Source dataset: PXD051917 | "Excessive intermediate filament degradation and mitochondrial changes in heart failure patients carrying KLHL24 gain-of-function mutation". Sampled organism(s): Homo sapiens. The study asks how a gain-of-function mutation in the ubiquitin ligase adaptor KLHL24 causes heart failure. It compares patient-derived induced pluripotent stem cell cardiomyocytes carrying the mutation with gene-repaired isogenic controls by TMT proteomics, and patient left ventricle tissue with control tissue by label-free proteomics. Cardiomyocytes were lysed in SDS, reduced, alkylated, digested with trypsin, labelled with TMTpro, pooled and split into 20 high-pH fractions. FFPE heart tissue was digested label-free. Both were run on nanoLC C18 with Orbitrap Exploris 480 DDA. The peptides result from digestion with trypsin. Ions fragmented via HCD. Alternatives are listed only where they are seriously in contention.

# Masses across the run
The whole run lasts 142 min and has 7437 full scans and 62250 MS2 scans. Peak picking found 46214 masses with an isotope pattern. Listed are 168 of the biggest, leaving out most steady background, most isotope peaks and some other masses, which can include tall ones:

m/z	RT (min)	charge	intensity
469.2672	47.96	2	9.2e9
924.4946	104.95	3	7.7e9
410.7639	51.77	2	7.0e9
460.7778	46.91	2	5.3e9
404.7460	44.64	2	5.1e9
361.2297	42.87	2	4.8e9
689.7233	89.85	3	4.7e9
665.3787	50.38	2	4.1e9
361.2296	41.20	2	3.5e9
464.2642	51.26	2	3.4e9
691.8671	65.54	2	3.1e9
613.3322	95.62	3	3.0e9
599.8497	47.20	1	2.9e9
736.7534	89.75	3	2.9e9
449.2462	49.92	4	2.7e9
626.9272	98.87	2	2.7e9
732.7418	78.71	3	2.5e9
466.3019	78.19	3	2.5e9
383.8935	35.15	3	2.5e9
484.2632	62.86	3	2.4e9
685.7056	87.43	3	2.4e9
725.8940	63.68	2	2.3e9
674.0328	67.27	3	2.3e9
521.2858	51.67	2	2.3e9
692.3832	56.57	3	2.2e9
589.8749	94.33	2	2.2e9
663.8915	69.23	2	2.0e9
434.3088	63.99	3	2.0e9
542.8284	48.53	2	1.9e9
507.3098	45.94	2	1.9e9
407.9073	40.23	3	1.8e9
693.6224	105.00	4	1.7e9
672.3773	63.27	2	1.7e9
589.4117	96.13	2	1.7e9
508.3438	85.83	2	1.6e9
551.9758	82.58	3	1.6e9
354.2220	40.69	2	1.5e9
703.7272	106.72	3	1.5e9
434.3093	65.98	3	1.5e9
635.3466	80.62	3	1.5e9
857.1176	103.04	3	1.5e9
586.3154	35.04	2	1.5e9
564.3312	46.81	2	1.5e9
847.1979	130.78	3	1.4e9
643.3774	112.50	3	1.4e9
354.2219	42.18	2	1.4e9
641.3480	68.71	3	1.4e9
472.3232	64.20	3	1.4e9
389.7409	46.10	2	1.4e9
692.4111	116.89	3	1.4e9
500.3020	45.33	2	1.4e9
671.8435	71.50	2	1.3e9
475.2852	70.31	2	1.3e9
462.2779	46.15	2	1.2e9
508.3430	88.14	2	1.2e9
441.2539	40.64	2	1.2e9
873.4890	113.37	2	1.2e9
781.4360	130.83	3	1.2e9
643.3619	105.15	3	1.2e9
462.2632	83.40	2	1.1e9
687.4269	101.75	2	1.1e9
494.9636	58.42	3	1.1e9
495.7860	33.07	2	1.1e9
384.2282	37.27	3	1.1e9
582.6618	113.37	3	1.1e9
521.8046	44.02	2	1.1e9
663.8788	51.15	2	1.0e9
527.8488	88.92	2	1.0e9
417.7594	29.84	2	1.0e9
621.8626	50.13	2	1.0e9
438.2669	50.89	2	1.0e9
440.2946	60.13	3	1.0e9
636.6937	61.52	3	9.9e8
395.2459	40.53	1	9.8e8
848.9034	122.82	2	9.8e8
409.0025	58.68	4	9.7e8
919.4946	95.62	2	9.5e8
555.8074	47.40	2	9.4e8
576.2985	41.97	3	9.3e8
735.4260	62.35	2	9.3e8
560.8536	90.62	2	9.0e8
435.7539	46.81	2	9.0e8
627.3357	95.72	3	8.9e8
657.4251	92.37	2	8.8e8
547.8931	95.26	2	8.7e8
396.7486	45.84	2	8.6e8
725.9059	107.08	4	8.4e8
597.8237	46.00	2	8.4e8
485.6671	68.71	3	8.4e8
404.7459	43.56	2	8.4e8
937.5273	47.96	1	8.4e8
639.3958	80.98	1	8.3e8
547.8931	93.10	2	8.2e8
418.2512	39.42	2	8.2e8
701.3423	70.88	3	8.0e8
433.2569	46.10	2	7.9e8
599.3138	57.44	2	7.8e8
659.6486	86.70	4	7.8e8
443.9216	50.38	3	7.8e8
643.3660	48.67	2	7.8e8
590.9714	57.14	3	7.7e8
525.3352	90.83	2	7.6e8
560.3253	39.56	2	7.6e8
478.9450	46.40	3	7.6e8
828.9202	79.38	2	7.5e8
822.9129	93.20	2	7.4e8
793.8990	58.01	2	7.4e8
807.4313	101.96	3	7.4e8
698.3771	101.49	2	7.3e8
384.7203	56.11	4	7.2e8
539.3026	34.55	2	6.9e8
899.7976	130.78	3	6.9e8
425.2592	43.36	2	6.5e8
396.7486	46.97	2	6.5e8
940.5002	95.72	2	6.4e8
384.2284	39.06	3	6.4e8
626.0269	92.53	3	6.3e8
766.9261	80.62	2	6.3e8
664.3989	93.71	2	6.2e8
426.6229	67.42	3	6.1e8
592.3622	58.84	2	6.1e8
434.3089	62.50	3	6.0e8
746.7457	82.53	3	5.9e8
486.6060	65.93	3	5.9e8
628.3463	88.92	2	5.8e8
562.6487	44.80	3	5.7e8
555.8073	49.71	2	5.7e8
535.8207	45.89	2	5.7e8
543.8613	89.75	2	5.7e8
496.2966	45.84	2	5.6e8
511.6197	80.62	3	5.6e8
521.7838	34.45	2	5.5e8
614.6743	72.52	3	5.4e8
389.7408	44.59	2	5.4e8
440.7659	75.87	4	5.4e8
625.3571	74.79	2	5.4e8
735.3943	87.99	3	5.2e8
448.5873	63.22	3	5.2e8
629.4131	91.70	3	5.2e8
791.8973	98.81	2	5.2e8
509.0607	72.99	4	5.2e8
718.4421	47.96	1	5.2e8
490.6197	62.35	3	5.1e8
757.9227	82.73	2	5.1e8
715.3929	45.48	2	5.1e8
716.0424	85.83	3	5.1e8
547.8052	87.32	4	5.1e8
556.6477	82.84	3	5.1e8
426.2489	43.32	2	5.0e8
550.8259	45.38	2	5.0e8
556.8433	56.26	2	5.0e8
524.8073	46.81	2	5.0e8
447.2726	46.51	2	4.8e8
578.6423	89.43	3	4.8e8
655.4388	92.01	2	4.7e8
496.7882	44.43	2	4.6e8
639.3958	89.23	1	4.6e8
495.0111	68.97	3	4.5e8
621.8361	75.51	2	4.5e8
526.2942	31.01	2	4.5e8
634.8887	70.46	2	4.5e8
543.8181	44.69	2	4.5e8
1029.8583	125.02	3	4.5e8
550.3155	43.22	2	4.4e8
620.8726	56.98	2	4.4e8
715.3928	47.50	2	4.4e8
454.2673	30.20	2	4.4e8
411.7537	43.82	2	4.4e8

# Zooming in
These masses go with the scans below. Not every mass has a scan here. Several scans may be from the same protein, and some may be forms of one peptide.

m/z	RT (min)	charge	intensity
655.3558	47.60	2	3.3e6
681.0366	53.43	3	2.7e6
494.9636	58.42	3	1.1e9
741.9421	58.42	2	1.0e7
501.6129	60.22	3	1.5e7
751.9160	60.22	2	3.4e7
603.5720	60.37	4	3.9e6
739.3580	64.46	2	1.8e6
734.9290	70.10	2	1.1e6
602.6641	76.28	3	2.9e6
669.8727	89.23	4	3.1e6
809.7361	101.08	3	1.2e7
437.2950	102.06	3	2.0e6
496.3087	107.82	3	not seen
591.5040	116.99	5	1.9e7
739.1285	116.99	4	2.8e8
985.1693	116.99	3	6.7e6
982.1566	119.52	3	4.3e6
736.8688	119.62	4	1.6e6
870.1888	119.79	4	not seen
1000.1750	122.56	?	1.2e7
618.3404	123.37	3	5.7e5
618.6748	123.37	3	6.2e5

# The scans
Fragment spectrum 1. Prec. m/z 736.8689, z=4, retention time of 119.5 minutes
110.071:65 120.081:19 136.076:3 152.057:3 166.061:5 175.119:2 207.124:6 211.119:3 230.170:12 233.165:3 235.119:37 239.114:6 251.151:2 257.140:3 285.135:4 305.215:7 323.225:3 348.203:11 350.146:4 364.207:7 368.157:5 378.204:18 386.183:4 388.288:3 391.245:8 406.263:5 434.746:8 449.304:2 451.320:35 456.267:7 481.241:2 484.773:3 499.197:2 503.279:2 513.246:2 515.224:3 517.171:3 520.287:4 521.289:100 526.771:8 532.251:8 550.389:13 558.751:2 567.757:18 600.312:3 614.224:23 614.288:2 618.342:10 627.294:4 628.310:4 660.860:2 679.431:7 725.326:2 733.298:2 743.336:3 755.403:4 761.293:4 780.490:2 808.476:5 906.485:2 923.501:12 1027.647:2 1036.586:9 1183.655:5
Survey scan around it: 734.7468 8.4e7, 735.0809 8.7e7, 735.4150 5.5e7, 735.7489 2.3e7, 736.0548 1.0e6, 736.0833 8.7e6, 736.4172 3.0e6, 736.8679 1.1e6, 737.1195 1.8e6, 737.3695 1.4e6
Ion assignments: 110.071 immonium H, 120.081 immonium F, 207.124 internal-PH-CO, 211.119 internal-TH-CO, 235.119 internal-PH, 239.114 internal-TH, 251.151 internal-HL, 257.140 internal-HF-CO, 285.135 internal-HF, 305.215 whole tag, 348.203 internal-PHL, 350.146 internal-DPH, 368.157 internal-ETH, 378.204 b4++, 386.183 internal-THF, 406.263 b1, 434.746 b5++, 451.320 y1, 481.241 internal-LETH, 499.197 internal-PHLC(triox), 503.279 b2-H2O, 513.246 internal-HFLD, 515.224 internal-ETHF, 517.171 internal-HLC(triox)D, 521.289 b2, 550.389 y2, 558.751 b7-H2O++, 567.757 b7++, 614.224 internal-PHLC(triox)D, 618.342 b3, 660.860 y8++, 679.431 y3, 755.403 b4, 761.293 internal-PHLC(triox)DF, 808.476 y4, 923.501 y5, 1036.586 y6, 1183.655 y7
Ranking: {"(tmtpro)-TDPHLC(triox)DFLETHFLDEEVK(tmtpro)": "85%"}
From: Ferritin light chain (FTL, P02792)

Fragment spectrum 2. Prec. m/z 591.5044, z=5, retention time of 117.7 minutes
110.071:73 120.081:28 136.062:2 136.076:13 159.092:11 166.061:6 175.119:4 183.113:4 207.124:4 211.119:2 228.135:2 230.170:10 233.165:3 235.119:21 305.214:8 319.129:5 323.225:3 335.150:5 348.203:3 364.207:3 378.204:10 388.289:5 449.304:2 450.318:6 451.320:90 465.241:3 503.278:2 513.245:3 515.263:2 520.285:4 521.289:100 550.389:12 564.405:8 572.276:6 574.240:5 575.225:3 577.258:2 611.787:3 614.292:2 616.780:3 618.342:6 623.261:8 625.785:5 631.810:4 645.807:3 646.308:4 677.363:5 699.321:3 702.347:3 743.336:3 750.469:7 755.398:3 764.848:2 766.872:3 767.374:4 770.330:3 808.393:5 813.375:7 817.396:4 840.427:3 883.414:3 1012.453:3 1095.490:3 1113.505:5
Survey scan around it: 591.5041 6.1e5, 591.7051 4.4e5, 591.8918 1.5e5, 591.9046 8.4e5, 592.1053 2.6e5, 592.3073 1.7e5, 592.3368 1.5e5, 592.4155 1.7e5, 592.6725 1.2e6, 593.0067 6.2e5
Against scan 1, the neutral mass is about 9.04 Da heavier. Shared peaks include scan 1's b2, b3, b4, b4++, y1 and y2. Shifted by that mass, divided by the ion's charge: scan 1's b7++ to 572.276.
Ion assignments: 110.071 immonium H, 120.081 immonium F, 207.124 internal-PH-CO, 235.119 internal-PH, 305.214 whole tag, 348.203 internal-PHL, 378.204 b4++, 451.320 y1, 503.278 b2-H2O, 513.245 internal-HFLD, 521.289 b2, 550.389 y2, 572.276 b7++, 618.342 b3, 623.261 internal-PHLC(cam)D, 645.807 b8++, 646.308 b8++ 13C, 702.347 b9++, 755.398 b4, 766.872 b10++, 767.374 b10++ 13C, 770.330 internal-PHLC(cam)DF, 808.393 b11-H2O++, 817.396 b11++
Ranking: {"(tmtpro)-TDPHLC(cam)DFLETHFLDEEVK(tmtpro)": "99%"}
From: Ferritin light chain (FTL, P02792)

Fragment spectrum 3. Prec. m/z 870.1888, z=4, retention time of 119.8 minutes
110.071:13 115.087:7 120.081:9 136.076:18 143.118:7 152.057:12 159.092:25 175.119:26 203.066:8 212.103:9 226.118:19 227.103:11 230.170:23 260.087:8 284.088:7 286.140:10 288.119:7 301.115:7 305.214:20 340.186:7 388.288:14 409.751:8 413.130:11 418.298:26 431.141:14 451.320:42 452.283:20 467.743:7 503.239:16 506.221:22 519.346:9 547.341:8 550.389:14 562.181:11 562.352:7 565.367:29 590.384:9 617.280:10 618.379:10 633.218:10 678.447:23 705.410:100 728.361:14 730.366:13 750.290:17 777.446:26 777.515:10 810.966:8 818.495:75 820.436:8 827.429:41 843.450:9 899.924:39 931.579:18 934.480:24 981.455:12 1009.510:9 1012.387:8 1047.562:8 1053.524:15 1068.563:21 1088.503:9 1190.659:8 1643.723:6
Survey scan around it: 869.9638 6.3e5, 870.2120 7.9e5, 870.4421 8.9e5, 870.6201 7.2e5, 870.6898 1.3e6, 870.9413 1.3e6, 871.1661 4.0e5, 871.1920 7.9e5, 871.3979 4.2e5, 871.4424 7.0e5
Ion assignments: 120.081 immonium F, 136.076 immonium Y, 175.119 y1, 286.140 internal-GID, 288.119 internal-TAD, 305.214 whole tag, 418.298 b1, 506.221 y4, 519.346 b2, 590.384 b3, 705.410 b4, 750.290 y6, 818.495 b5, 899.924 y12++, 931.579 b6, 981.455 y13++, 1012.387 y8, 1088.503 y15++
Ranking: {"(tmtpro)-ITADLLSNGIDVYPQK(tmtpro)EFDEDSEDR": "90%"}
From: Septin-9 (SEPTIN9, Q9UHD8)
Apparently also in the isolation window: (tmtpro)-LEASDGGLDSAELAAELGMEHQAVVGAVK(tmtpro), 4+, precursor 869.71. Ions: 451.320 y1, 547.341 b2, 550.389 y2, 618.379 b3, 678.447 y4, 777.515 y5, 820.436 b5, 934.480 b7, 1047.562 b8

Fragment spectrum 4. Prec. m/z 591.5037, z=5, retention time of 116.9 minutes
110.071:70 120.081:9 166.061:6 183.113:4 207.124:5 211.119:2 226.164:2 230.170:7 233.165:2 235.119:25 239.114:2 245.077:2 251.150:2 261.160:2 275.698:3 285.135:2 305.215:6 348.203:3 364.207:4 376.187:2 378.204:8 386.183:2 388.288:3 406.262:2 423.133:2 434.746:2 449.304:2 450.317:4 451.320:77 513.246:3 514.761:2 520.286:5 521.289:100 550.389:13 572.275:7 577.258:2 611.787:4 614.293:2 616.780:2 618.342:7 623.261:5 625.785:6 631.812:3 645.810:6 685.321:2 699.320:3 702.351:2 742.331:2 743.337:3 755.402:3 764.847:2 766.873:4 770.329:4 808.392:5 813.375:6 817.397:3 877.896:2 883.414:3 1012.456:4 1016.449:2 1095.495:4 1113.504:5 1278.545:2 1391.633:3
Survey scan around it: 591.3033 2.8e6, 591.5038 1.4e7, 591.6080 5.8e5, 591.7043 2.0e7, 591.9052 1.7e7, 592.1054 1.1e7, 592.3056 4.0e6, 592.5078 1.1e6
The same precursor as scan 2. Recurring here: scan 2's b4++, b7++, b8++, b9++, b10++, b11++, y1 and y2.
Ion assignments: 110.071 immonium H, 120.081 immonium F, 207.124 internal-PH-CO, 211.119 internal-TH-CO, 226.164 y1++, 233.165 internal-FL-CO, 235.119 internal-PH, 239.114 internal-TH, 245.077 internal-DE, 251.150 internal-HL, 261.160 internal-FL, 275.698 y2++, 285.135 internal-HF, 305.215 whole tag, 348.203 internal-PHL, 376.187 internal-DFL, 378.204 b4++, 386.183 internal-THF, 406.262 b1, 423.133 internal-C(cam)DF, 434.746 b5++, 451.320 y1, 513.246 internal-HFLD, 514.761 b6++, 521.289 b2, 550.389 y2, 572.275 b7++, 618.342 b3, 623.261 internal-PHLC(cam)D, 645.810 b8++, 702.351 b9++, 755.402 b4, 766.873 b10++, 770.329 internal-PHLC(cam)DF, 808.392 b11-H2O++, 817.397 b11++
Ranking: {"(tmtpro)-TDPHLC(cam)DFLETHFLDEEVK(tmtpro)": "99%"}
From: Ferritin light chain (FTL, P02792)

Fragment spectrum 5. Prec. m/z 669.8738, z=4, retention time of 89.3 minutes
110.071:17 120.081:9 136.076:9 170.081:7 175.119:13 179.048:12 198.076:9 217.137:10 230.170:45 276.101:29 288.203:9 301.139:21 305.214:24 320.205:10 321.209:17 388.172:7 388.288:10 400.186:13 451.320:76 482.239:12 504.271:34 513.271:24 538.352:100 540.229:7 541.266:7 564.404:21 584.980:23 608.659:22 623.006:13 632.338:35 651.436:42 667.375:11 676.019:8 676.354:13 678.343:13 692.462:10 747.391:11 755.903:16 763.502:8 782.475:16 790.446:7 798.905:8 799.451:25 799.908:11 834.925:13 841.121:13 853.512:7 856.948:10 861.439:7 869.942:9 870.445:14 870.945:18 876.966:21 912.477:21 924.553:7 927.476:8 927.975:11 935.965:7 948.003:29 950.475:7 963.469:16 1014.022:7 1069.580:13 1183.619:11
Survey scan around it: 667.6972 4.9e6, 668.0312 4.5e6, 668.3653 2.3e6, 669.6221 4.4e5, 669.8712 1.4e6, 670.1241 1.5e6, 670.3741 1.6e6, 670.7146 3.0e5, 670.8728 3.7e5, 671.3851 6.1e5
Ion assignments: 305.214 whole tag, 451.320 y1, 482.239 b5++, 504.271 b7+++, 538.352 y2, 584.980 b9+++, 608.659 b10+++, 632.338 b11+++, 651.436 y3, 676.019 b12+++, 676.354 b12+++ 13C, 747.391 b7-NH3++, 755.903 b7++, 782.475 y4, 853.512 y5, 876.966 b9++, 912.477 b10++, 924.553 y6, 948.003 b11++, 963.469 b5
Ranking: {"(tmtpro)-EREEDK(tmtpro)DLEAAMLSK(tmtpro)": "99%"}
From: [F-actin]-monooxygenase MICAL3 (MICAL3, Q7RTP6)

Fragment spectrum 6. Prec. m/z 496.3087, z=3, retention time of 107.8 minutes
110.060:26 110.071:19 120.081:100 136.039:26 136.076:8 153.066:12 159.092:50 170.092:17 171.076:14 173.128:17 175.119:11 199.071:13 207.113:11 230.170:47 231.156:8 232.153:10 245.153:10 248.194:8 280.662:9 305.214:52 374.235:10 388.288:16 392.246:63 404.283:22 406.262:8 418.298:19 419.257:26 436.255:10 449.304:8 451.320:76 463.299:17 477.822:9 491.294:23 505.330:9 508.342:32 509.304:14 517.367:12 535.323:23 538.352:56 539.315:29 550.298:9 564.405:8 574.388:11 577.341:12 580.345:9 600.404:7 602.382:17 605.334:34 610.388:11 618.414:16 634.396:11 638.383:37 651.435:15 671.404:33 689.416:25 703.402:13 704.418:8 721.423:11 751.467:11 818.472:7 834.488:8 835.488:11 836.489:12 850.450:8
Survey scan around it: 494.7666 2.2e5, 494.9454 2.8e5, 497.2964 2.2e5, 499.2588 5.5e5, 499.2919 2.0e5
Ion assignments: 120.081 immonium F, 305.214 whole tag, 392.246 b1, 451.320 y1, 538.352 y2, 574.388 a3, 602.382 b3, 651.435 y3, 671.404 b4-H2O, 689.416 b4, 818.472 b5-H2O, 836.489 b5
Ranking: {"(tmtpro)-SPISFLSK(tmtpro)": "99%"}
From: [F-actin]-monooxygenase MICAL3 (MICAL3, Q7RTP6)

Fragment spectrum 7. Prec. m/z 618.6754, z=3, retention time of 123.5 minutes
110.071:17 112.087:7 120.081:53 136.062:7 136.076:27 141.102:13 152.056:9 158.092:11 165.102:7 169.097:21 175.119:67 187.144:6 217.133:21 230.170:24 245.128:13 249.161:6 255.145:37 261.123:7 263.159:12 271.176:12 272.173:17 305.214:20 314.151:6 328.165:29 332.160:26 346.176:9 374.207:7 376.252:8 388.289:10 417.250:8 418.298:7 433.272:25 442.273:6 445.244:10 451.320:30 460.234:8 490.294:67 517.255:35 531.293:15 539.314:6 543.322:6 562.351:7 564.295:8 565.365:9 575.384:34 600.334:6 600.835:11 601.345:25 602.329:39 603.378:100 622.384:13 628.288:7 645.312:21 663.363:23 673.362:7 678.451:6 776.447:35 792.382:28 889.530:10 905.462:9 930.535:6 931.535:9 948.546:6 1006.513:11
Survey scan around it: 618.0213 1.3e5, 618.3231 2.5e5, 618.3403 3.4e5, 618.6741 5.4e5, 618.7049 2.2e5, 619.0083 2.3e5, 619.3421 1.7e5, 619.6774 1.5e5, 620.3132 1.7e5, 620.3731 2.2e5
Ion assignments: 112.087 immonium R-NH3, 120.081 immonium F, 158.092 y1-NH3, 175.119 y1, 217.133 internal-PF-CO, 245.128 internal-PF, 255.145 y2-NH3, 272.173 y2, 305.214 whole tag, 328.165 internal-PFT-H2O, 346.176 internal-PFT, 433.272 b1, 460.234 y4, 490.294 b2, 517.255 y5, 575.384 a3, 603.378 b3, 628.288 y6-NH3, 645.312 y6, 673.362 y12-H2O++, 792.382 y7, 905.462 y8, 930.535 b6-H2O, 931.535 b6-H2O 13C, 948.546 b6, 1006.513 y9
Ranking: {"(tmtpro)-QGLPFTIFQGGMPR isolated at M+1": "99%"}
From: LLGL scribble cell polarity complex component 2 (LLGL2, Q6P1M3)

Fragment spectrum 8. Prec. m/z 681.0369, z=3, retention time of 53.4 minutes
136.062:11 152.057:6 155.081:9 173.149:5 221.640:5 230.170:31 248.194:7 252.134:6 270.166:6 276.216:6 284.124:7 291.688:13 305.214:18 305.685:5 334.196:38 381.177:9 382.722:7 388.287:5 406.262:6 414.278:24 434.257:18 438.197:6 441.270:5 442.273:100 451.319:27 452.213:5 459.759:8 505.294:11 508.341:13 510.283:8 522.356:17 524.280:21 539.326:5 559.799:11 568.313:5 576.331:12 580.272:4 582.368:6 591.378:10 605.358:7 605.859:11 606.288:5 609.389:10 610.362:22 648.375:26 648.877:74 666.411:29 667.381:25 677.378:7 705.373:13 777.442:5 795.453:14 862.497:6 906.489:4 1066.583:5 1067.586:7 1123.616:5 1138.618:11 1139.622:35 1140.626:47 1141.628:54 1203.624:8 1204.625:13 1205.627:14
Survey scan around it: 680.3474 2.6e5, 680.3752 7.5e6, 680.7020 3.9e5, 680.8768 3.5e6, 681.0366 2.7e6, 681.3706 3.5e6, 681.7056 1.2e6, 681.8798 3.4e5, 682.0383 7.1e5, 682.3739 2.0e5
Ion assignments: 155.081 internal-GP, 221.640 b1++, 252.134 internal-GPP, 270.166 b2++, 284.124 internal-PGE, 305.214 whole tag, 305.685 b3++, 334.196 b4++, 381.177 internal-PPGE, 382.722 b5++, 414.278 a1, 442.273 b1, 451.319 y1, 452.213 internal-PPGEA, 459.759 b7++, 522.356 y2, 524.280 b8++, 539.326 b2, 559.799 b9++, 580.272 internal-PPGEAQ, 582.368 a3, 591.378 y3-H2O, 609.389 y3, 610.362 b3, 666.411 y4, 667.381 b4, 777.442 y5-H2O, 795.453 y5, 906.489 y6-NH3
Ranking: {"(tmtpro)-HPAGPPGEAQEGSAK(tmtpro)": "99%"}
From: LLGL scribble cell polarity complex component 2 (LLGL2, Q6P1M3)

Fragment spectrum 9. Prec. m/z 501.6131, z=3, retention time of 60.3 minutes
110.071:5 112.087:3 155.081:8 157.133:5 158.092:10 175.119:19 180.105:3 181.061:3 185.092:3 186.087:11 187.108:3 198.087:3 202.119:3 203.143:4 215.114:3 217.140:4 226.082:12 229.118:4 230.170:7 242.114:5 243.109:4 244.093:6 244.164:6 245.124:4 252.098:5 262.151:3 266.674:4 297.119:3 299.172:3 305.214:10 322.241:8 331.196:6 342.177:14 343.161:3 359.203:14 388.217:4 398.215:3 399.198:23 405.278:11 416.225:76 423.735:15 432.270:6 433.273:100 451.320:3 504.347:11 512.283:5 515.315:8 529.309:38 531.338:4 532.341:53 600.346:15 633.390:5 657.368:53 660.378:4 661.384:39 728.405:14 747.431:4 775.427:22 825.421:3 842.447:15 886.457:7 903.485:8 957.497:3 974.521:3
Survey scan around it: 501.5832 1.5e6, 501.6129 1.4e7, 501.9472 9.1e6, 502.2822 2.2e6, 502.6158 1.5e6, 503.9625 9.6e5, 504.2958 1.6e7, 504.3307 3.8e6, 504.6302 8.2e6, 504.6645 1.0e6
Ion assignments: 112.087 immonium R-NH3, 155.081 internal-GP, 158.092 y1-NH3, 175.119 y1, 180.105 y3++, 185.092 internal-PS, 186.087 internal-NA, 226.082 internal-EN-H2O, 229.118 internal-VE, 242.114 internal-GPS, 243.109 internal-NAG, 244.093 internal-EN, 245.124 y2-NH3, 262.151 y2, 299.172 internal-GAIG, 305.214 whole tag, 342.177 y3-NH3, 343.161 internal-VEN, 359.203 y3, 398.215 y4-H2O, 399.198 y4-NH3, 405.278 a1, 416.225 y4, 433.273 b1, 504.347 a2, 512.283 y5-NH3, 515.315 b2-NH3, 529.309 y5, 532.341 b2, 600.346 y6, 633.390 a3, 657.368 y7, 661.384 b3, 728.405 y8, 747.431 a4, 775.427 b4, 825.421 y9-NH3, 842.447 y9, 886.457 b6-NH3, 903.485 b6, 957.497 b7-NH3, 974.521 b7
Ranking: {"(tmtpro)-QVENAGAIGPSR": "99%"}
From: Septin-9 (SEPTIN9, Q9UHD8)

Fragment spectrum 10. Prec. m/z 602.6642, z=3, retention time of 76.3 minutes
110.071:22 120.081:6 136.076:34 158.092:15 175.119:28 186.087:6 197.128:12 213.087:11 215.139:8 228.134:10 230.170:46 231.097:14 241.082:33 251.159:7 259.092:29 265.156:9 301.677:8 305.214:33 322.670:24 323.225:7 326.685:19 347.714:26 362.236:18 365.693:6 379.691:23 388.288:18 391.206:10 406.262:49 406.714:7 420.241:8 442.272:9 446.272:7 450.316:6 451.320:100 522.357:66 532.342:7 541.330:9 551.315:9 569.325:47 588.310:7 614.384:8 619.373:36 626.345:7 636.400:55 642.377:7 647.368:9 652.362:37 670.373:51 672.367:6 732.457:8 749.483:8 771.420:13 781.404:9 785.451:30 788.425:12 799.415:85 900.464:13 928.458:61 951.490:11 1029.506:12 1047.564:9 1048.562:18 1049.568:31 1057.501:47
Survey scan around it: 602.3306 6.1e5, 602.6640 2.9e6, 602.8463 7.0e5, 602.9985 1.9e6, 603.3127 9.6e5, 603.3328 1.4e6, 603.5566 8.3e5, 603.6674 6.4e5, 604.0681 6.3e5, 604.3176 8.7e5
Ion assignments: 136.076 immonium Y, 158.092 internal-NA-CO, 186.087 internal-NA, 213.087 internal-TE-H2O, 228.134 internal-LN, 231.097 internal-TE, 241.082 internal-EE-H2O, 259.092 internal-EE, 305.214 whole tag, 406.262 b1, 451.320 y1, 522.357 y2, 541.330 a2, 551.315 b2-H2O, 569.325 b2, 619.373 y3-NH3, 636.400 y3, 642.377 a3, 652.362 b3-H2O, 670.373 b3, 732.457 y4-NH3, 749.483 y4, 771.420 a4, 781.404 b4-H2O, 799.415 b4, 900.464 a5, 928.458 b5, 1029.506 a6, 1057.501 b6
Ranking: {"(tmtpro)-TYTEEELNAK(tmtpro)": "99%"}
From: [F-actin]-monooxygenase MICAL3 (MICAL3, Q7RTP6)

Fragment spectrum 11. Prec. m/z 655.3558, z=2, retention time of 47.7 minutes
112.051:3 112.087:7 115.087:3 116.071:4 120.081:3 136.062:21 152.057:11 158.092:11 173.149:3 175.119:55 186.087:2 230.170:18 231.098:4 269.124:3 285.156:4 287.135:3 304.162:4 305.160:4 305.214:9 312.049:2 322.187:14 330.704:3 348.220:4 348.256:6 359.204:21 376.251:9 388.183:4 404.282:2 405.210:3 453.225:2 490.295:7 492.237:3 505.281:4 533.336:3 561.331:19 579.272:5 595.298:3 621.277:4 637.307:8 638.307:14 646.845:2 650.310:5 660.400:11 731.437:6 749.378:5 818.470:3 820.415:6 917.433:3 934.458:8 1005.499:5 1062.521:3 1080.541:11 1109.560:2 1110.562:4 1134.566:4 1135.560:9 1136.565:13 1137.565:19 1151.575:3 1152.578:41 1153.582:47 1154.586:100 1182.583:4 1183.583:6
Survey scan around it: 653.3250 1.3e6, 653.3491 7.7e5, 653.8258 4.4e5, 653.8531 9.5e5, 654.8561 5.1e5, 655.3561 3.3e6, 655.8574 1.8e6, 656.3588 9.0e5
Ion assignments: 112.087 immonium R-NH3, 158.092 y1-NH3, 175.119 y1, 285.156 internal-NAV, 287.135 y2-NH3, 304.162 y2, 305.214 whole tag, 348.256 a1, 376.251 b1, 388.183 y3-NH3, 405.210 y3, 490.295 b2, 492.237 y4, 533.336 a3, 561.331 b3, 579.272 y5, 646.845 precursor-NH3++, 650.310 y6, 660.400 b4, 731.437 b5, 749.378 y7, 818.470 b6, 820.415 y8, 917.433 y9-NH3, 934.458 y9
Ranking: {"(tmtpro)-ANAVASSTER": "99%"}
From: [F-actin]-monooxygenase MICAL3 (MICAL3, Q7RTP6)

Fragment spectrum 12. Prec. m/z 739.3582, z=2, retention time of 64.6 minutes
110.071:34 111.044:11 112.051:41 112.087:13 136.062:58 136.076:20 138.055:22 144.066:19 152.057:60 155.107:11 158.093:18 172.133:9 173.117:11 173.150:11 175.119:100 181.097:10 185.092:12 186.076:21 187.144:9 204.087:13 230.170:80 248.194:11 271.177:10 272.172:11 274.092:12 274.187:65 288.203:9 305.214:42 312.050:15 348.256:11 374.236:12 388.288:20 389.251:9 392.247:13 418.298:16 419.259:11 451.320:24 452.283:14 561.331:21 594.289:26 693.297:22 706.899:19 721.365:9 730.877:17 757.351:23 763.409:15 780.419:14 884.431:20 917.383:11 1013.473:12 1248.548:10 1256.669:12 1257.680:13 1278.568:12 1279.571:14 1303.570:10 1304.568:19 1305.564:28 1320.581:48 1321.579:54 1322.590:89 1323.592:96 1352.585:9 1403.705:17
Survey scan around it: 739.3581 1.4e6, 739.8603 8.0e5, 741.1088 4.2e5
Ion assignments: 112.087 immonium R-NH3, 136.076 immonium Y, 158.093 y1-NH3, 175.119 y1, 271.177 y2-NH3, 288.203 y2, 305.214 whole tag, 389.251 y3, 561.331 y5, 594.289 b2, 721.365 y6, 757.351 b3, 884.431 y7, 917.383 b4, 1013.473 y8
Ranking: {"(tmtpro)-C(cam)EYC(cam)ATTLR": "99%"}
From: [F-actin]-monooxygenase MICAL3 (MICAL3, Q7RTP6)

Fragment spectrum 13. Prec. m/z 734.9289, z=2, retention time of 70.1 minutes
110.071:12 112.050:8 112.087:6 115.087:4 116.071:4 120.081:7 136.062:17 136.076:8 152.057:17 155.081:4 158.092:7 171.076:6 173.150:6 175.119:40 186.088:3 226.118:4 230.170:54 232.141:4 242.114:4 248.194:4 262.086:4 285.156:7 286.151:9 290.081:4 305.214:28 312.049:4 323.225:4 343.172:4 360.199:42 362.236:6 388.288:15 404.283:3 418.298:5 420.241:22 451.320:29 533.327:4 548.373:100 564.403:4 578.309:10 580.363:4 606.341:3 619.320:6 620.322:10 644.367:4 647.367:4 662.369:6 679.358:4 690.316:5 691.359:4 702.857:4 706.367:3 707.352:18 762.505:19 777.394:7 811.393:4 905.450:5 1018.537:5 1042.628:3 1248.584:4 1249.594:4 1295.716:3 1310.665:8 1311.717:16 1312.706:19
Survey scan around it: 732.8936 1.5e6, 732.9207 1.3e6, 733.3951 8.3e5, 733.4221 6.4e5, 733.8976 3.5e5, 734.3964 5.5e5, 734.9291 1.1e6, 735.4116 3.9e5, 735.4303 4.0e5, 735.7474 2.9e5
Ion assignments: 305.214 whole tag, 362.236 b1, 451.320 y1, 564.403 y2, 578.309 b3, 679.358 a4, 707.352 b4, 762.505 y4, 905.450 b6, 1018.537 b7
Ranking: {"(tmtpro)-GSEEPTLK(tmtpro)": "90%"}
From: [F-actin]-monooxygenase MICAL3 (MICAL3, Q7RTP6)

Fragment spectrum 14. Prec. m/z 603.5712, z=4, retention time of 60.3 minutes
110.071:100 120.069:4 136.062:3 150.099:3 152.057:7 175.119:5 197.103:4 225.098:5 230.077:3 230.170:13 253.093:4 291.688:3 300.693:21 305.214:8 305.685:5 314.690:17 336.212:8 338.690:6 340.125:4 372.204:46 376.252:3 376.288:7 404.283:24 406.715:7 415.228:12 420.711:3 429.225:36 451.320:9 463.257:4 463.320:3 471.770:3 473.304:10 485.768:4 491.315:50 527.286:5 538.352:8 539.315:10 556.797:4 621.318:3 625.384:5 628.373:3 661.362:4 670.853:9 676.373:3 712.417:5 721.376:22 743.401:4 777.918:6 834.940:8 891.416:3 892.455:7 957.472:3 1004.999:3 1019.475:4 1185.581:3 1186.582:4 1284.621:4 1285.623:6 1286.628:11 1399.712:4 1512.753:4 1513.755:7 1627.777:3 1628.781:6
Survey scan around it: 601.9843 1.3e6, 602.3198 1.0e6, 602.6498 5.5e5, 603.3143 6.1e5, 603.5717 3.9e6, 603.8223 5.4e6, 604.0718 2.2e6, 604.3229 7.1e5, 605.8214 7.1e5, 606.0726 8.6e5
Ion assignments: 110.071 immonium H, 197.103 internal-SH-CO, 225.098 internal-SH, 230.077 internal-DN, 253.093 internal-HD, 305.214 whole tag, 305.685 b3-H2O++, 314.690 b3++, 340.125 internal-SHD, 372.204 b4++, 376.288 a1, 404.283 b1, 420.711 b5-NH3++, 429.225 b5++, 451.320 y1, 463.320 a2, 473.304 b2-H2O, 485.768 b6++, 491.315 b2, 527.286 b7-H2O++, 538.352 y2, 556.797 y7++, 621.318 y8++, 625.384 y3, 628.373 b3, 670.853 y9++, 712.417 y4, 721.376 y10++, 743.401 b4, 777.918 y11++, 834.940 y12++, 892.455 y13++
Ranking: {"(tmtpro)-VSHDNLTVERDESSSK(tmtpro)": "99%"}
From: E3 ubiquitin-protein ligase Midline-1 (MID1, O15344)

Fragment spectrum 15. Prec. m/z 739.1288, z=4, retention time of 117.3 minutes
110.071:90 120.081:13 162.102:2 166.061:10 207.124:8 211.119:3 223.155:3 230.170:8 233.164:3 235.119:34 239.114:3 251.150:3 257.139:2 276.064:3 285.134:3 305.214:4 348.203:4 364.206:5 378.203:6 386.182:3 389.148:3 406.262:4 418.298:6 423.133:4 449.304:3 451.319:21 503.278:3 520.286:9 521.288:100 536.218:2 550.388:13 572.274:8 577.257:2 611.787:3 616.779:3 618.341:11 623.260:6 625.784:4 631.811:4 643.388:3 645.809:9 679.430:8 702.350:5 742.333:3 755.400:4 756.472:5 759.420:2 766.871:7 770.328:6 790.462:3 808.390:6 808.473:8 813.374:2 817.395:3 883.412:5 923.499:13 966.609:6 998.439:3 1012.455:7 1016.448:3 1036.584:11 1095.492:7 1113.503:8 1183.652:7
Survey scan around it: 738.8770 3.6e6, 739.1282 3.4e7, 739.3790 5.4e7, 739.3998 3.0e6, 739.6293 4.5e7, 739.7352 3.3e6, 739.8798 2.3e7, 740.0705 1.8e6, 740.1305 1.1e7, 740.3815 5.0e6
The same neutral mass as scan 2, at another charge and at about the same time. Shared peaks include that scan's b4++, b7++, b8++, b9++, b10++, b11++, y1 and y2.
Ion assignments: 110.071 immonium H, 120.081 immonium F, 207.124 internal-PH-CO, 211.119 internal-TH-CO, 223.155 internal-HL-CO, 235.119 internal-PH, 239.114 internal-TH, 251.150 internal-HL, 257.139 internal-HF-CO, 276.064 internal-C(cam)D, 285.134 internal-HF, 305.214 whole tag, 348.203 internal-PHL, 378.203 b4++, 386.182 internal-THF, 389.148 internal-LC(cam)D, 406.262 b1, 423.133 internal-C(cam)DF, 451.319 y1, 503.278 b2-H2O, 521.288 b2, 536.218 internal-LC(cam)DF, 550.388 y2, 572.274 b7++, 618.341 b3, 623.260 internal-PHLC(cam)D, 645.809 b8++, 679.430 y3, 702.350 b9++, 755.400 b4, 766.871 b10++, 770.328 internal-PHLC(cam)DF, 790.462 y4-H2O, 808.390 b11-H2O++, 808.473 y4, 817.395 b11++, 923.499 y5, 1036.584 y6, 1183.652 y7
Ranking: {"(tmtpro)-TDPHLC(cam)DFLETHFLDEEVK(tmtpro)": "99%"}
From: Ferritin light chain (FTL, P02792)

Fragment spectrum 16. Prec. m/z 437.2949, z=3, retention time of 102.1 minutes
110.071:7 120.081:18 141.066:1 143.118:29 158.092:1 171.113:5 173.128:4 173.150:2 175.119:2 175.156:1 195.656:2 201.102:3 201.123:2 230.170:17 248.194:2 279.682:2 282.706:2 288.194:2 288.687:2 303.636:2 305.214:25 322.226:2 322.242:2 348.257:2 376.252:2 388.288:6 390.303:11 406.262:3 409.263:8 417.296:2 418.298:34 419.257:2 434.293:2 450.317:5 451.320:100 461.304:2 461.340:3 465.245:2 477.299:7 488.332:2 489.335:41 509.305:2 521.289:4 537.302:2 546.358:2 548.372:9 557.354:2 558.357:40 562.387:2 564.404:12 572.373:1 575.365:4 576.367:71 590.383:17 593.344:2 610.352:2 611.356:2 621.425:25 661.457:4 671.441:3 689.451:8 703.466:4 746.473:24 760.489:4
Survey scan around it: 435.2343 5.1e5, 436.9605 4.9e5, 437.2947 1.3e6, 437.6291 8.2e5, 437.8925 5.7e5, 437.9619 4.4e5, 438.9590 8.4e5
Ion assignments: 143.118 internal-LG-CO, 171.113 internal-LG, 173.128 internal-SL-CO, 201.123 internal-SL, 282.706 y2++, 305.214 whole tag, 390.303 a1, 418.298 b1, 434.293 y1-NH3, 451.320 y1, 461.340 a2, 489.335 b2, 548.372 a3, 558.357 b3-H2O, 564.404 y2, 576.367 b3, 621.425 y3, 661.457 a4, 671.441 b4-H2O, 689.451 b4, 746.473 b5
Ranking: {"(tmtpro)-LASLGLK(tmtpro)": "85%", "(tmtpro)-LASLGIK(tmtpro)": "10%"}
From: Serine/threonine-protein phosphatase PGAM5, mitochondrial (PGAM5, Q96HS1) (or a close relative)

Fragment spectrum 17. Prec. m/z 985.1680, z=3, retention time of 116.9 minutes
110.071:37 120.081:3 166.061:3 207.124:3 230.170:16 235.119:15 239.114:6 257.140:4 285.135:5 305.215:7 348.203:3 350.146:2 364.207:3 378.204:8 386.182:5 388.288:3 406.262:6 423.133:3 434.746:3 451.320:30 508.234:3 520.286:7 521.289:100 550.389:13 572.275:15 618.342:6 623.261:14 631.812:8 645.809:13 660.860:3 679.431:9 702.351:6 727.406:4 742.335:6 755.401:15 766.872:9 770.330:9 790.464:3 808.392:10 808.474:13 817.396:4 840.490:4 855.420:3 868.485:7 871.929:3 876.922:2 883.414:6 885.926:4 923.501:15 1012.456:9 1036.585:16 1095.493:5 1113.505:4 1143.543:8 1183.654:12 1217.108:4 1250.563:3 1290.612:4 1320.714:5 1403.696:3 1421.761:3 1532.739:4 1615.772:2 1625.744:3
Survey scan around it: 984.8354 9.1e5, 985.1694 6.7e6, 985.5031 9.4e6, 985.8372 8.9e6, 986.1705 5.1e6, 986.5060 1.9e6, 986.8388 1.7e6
Same neutral mass as scan 4, at another charge and at about the same time. Shared peaks include scan 4's b5++, b7++, b8++, b9++, b10++, b11++, y1 and y2.
Ion assignments: 110.071 immonium H, 120.081 immonium F, 207.124 internal-PH-CO, 235.119 internal-PH, 239.114 internal-TH, 257.140 internal-HF-CO, 285.135 internal-HF, 305.215 whole tag, 348.203 internal-PHL, 350.146 internal-DPH, 378.204 b4++, 386.182 internal-THF, 406.262 b1, 423.133 internal-C(cam)DF, 434.746 b5++, 451.320 y1, 508.234 internal-PHLC(cam), 521.289 b2, 550.389 y2, 572.275 b7++, 618.342 b3, 623.261 internal-PHLC(cam)D, 645.809 b8++, 660.860 y8++, 679.431 y3, 702.351 b9++, 727.406 a4, 755.401 b4, 766.872 b10++, 770.330 internal-PHLC(cam)DF, 790.464 y4-H2O, 808.392 b11-H2O++, 808.474 y4, 817.396 b11++, 840.490 a5, 868.485 b5, 876.922 b12-H2O++, 885.926 b12++, 923.501 y5, 1036.585 y6, 1143.543 b7, 1183.654 y7, 1217.108 y17++, 1290.612 b8, 1320.714 y8, 1403.696 b9, 1421.761 y9, 1532.739 b10, 1615.772 b11-H2O
Ranking: {"(tmtpro)-TDPHLC(cam)DFLETHFLDEEVK(tmtpro)": "99%"}
From: Ferritin light chain (FTL, P02792)

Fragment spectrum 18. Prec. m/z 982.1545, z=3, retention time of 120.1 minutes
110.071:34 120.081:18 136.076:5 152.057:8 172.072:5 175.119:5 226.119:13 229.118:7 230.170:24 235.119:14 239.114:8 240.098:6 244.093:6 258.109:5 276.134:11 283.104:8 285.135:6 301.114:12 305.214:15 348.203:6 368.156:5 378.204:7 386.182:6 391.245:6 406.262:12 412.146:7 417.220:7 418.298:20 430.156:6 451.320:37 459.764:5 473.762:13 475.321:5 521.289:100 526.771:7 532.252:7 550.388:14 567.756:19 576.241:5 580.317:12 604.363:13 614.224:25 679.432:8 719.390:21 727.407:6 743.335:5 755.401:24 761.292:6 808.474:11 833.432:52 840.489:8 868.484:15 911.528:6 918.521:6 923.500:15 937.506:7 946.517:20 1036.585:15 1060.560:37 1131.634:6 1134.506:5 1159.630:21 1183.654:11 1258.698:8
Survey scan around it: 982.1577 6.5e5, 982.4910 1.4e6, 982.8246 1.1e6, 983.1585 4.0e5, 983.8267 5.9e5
The same neutral mass as scan 1, in a different charge state. The peaks in common include scan 1's b7++, y1, y2, y3, y4, y5, y6 and y7.
Ion assignments: 110.071 immonium H, 120.081 immonium F, 305.214 whole tag, 348.203 internal-PHL, 368.156 internal-ETH, 378.204 b4++, 386.182 internal-THF, 406.262 b1, 451.320 y1, 521.289 b2, 550.388 y2, 567.756 b7++, 614.224 internal-PHLC(triox)D, 679.432 y3, 727.407 a4, 755.401 b4, 761.292 internal-PHLC(triox)DF, 808.474 y4, 840.489 a5, 868.484 b5, 923.500 y5, 1036.585 y6, 1134.506 b7, 1183.654 y7
Ranking: {"(tmtpro)-TDPHLC(triox)DFLETHFLDEEVK(tmtpro)": "90%"}
From: Ferritin light chain (FTL, P02792)

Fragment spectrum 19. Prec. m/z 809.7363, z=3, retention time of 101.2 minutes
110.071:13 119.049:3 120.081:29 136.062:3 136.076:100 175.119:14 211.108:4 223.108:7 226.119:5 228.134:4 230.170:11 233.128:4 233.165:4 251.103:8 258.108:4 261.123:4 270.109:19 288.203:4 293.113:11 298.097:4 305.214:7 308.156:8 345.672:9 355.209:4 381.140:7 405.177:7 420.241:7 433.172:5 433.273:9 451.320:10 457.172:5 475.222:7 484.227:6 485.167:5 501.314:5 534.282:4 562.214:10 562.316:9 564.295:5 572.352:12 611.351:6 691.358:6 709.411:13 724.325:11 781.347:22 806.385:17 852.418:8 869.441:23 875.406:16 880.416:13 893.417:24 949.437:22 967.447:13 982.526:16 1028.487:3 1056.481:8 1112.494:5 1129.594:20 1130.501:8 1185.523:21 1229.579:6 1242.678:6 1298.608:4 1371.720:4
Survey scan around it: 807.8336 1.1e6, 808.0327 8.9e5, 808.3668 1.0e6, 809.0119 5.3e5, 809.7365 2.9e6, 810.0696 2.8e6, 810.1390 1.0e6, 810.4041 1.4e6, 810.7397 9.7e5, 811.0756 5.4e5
Ion assignments: 110.071 immonium H, 120.081 immonium F, 136.076 immonium Y, 175.119 y1, 223.108 internal-SY-CO, 251.103 internal-SY, 288.203 y2, 293.113 internal-YE, 298.097 internal-C(cam)H, 305.214 whole tag, 355.209 y6++, 433.273 b1, 501.314 y4, 562.316 b2, 572.352 y5, 691.358 b3, 709.411 y6, 806.385 b4, 852.418 y7-NH3, 869.441 y7, 875.406 b5-H2O, 893.417 b5, 982.526 y8, 1028.487 a6, 1056.481 b6, 1129.594 y9, 1185.523 b7, 1242.678 y10, 1298.608 b8, 1371.720 y11
Ranking: {"(tmtpro)-QEEDSYEIFIC(cam)HANVIR": "99%"}
From: Serine/threonine-protein phosphatase PGAM5, mitochondrial (PGAM5, Q96HS1)

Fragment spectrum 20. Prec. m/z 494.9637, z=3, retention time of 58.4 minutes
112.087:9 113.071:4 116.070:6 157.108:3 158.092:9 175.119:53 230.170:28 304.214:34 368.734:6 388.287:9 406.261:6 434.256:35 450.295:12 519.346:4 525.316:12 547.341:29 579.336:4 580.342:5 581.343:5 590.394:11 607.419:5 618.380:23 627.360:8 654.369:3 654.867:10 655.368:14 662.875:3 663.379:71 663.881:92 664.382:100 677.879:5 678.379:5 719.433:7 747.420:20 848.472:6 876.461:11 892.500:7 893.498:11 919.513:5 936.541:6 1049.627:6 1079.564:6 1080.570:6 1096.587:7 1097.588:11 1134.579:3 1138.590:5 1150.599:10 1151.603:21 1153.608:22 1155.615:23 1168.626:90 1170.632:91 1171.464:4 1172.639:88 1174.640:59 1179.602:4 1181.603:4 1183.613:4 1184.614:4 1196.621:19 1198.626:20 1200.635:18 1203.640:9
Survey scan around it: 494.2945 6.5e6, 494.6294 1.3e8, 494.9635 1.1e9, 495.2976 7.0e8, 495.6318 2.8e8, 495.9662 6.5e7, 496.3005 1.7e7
Ion assignments: 112.087 immonium R-NH3, 157.108 y1-H2O, 158.092 y1-NH3, 175.119 y1, 304.214 y2++, 368.734 y3++, 406.261 a1, 434.256 b1, 519.346 a2, 525.316 y6++, 547.341 b2, 607.419 y2, 618.380 b3, 719.433 y3-NH3, 747.420 b4, 848.472 y4-NH3, 876.461 b5, 919.513 y5-NH3, 936.541 y5, 1049.627 y6
Ranking: {"(tmtpro)-ELAEEK(tmtpro)R": "99%"}
From: Ferritin light chain (FTL, P02792)

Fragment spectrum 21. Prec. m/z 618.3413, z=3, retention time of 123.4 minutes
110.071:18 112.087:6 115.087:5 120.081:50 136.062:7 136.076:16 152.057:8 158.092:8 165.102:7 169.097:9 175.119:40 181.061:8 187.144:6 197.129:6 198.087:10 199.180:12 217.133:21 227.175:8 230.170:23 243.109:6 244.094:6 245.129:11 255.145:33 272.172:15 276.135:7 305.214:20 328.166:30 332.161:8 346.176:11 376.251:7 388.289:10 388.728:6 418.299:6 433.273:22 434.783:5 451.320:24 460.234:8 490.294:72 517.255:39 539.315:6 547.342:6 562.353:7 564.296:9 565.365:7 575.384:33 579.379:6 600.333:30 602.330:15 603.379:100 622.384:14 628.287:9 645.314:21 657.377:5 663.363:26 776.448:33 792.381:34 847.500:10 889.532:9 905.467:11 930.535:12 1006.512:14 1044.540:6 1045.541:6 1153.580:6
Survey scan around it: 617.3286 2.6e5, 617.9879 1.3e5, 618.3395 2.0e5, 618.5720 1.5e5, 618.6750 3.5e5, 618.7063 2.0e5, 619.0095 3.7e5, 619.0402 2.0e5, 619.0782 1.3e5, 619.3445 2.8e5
Ion assignments: 112.087 immonium R-NH3, 120.081 immonium F, 158.092 y1-NH3, 175.119 y1, 217.133 internal-PF-CO, 243.109 internal-QGG, 245.129 internal-PF, 255.145 y2-NH3, 272.172 y2, 276.135 internal-FQ, 305.214 whole tag, 328.166 internal-PFT-H2O, 346.176 internal-PFT, 433.273 b1, 460.234 y4, 490.294 b2, 517.255 y5, 575.384 a3, 603.379 b3, 628.287 y6-NH3, 645.314 y6, 792.381 y7, 847.500 b5, 905.467 y8, 930.535 b6-H2O, 1006.512 y9, 1153.580 y10
Ranking: {"(tmtpro)-QGLPFTIFQGGMPR": "99%"}
From: LLGL scribble cell polarity complex component 2 (LLGL2, Q6P1M3)

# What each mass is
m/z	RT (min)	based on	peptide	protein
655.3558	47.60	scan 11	(tmtpro)-ANAVASSTER	MICAL3
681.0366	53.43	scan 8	(tmtpro)-HPAGPPGEAQEGSAK(tmtpro)	LLGL2
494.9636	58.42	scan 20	(tmtpro)-ELAEEK(tmtpro)R	FTL
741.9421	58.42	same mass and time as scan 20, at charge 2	(tmtpro)-ELAEEK(tmtpro)R	FTL
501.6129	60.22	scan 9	(tmtpro)-QVENAGAIGPSR	SEPTIN9
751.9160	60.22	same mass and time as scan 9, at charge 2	(tmtpro)-QVENAGAIGPSR	SEPTIN9
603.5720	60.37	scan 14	(tmtpro)-VSHDNLTVERDESSSK(tmtpro)	MID1
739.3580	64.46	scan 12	(tmtpro)-C(cam)EYC(cam)ATTLR	MICAL3
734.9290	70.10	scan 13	(tmtpro)-GSEEPTLK(tmtpro)	MICAL3
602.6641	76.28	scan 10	(tmtpro)-TYTEEELNAK(tmtpro)	MICAL3
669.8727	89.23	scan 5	(tmtpro)-EREEDK(tmtpro)DLEAAMLSK(tmtpro)	MICAL3
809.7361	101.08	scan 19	(tmtpro)-QEEDSYEIFIC(cam)HANVIR	PGAM5
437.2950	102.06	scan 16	(tmtpro)-LASLGLK(tmtpro)	PGAM5 (or a close relative)
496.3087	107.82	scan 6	(tmtpro)-SPISFLSK(tmtpro)	MICAL3
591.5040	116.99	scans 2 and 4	(tmtpro)-TDPHLC(cam)DFLETHFLDEEVK(tmtpro)	FTL
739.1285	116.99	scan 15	(tmtpro)-TDPHLC(cam)DFLETHFLDEEVK(tmtpro)	FTL
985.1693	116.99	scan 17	(tmtpro)-TDPHLC(cam)DFLETHFLDEEVK(tmtpro)	FTL
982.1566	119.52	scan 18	(tmtpro)-TDPHLC(triox)DFLETHFLDEEVK(tmtpro)	FTL
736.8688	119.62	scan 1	(tmtpro)-TDPHLC(triox)DFLETHFLDEEVK(tmtpro)	FTL
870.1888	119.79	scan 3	(tmtpro)-ITADLLSNGIDVYPQK(tmtpro)EFDEDSEDR	SEPTIN9
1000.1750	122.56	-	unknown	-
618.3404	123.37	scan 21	(tmtpro)-QGLPFTIFQGGMPR	LLGL2
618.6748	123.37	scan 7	(tmtpro)-QGLPFTIFQGGMPR isolated at M+1	LLGL2

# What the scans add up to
- Scans 1, 2, 4, 15, 17, 18 and 20: 2 peptides of Ferritin light chain (FTL, P02792). These scans cover residues 54-60 and 122-140 of its 175 residues.
- Scans 3 and 9: 2 peptides of Septin-9 (SEPTIN9, Q9UHD8). These scans cover residues 118-129 and 461-485 of its 586 residues.
- Scans 5, 6, 10, 11, 12 and 13: 6 peptides of [F-actin]-monooxygenase MICAL3 (MICAL3, Q7RTP6). These scans cover residues 649-656, 791-799, 857-866, 1657-1664, 1818-1827 and 1981-1995 of its 2002 residues.
- Scans 7, 8 and 21: 2 peptides of LLGL scribble cell polarity complex component 2 (LLGL2, Q6P1M3). These scans cover residues 293-306 and 668-682 of its 1020 residues.
- Scans 16 and 19: 2 peptides of Serine/threonine-protein phosphatase PGAM5, mitochondrial (PGAM5, Q96HS1). These scans cover residues 135-141 and 219-235 of its 289 residues. 1 of the peptides could also come from a close relative.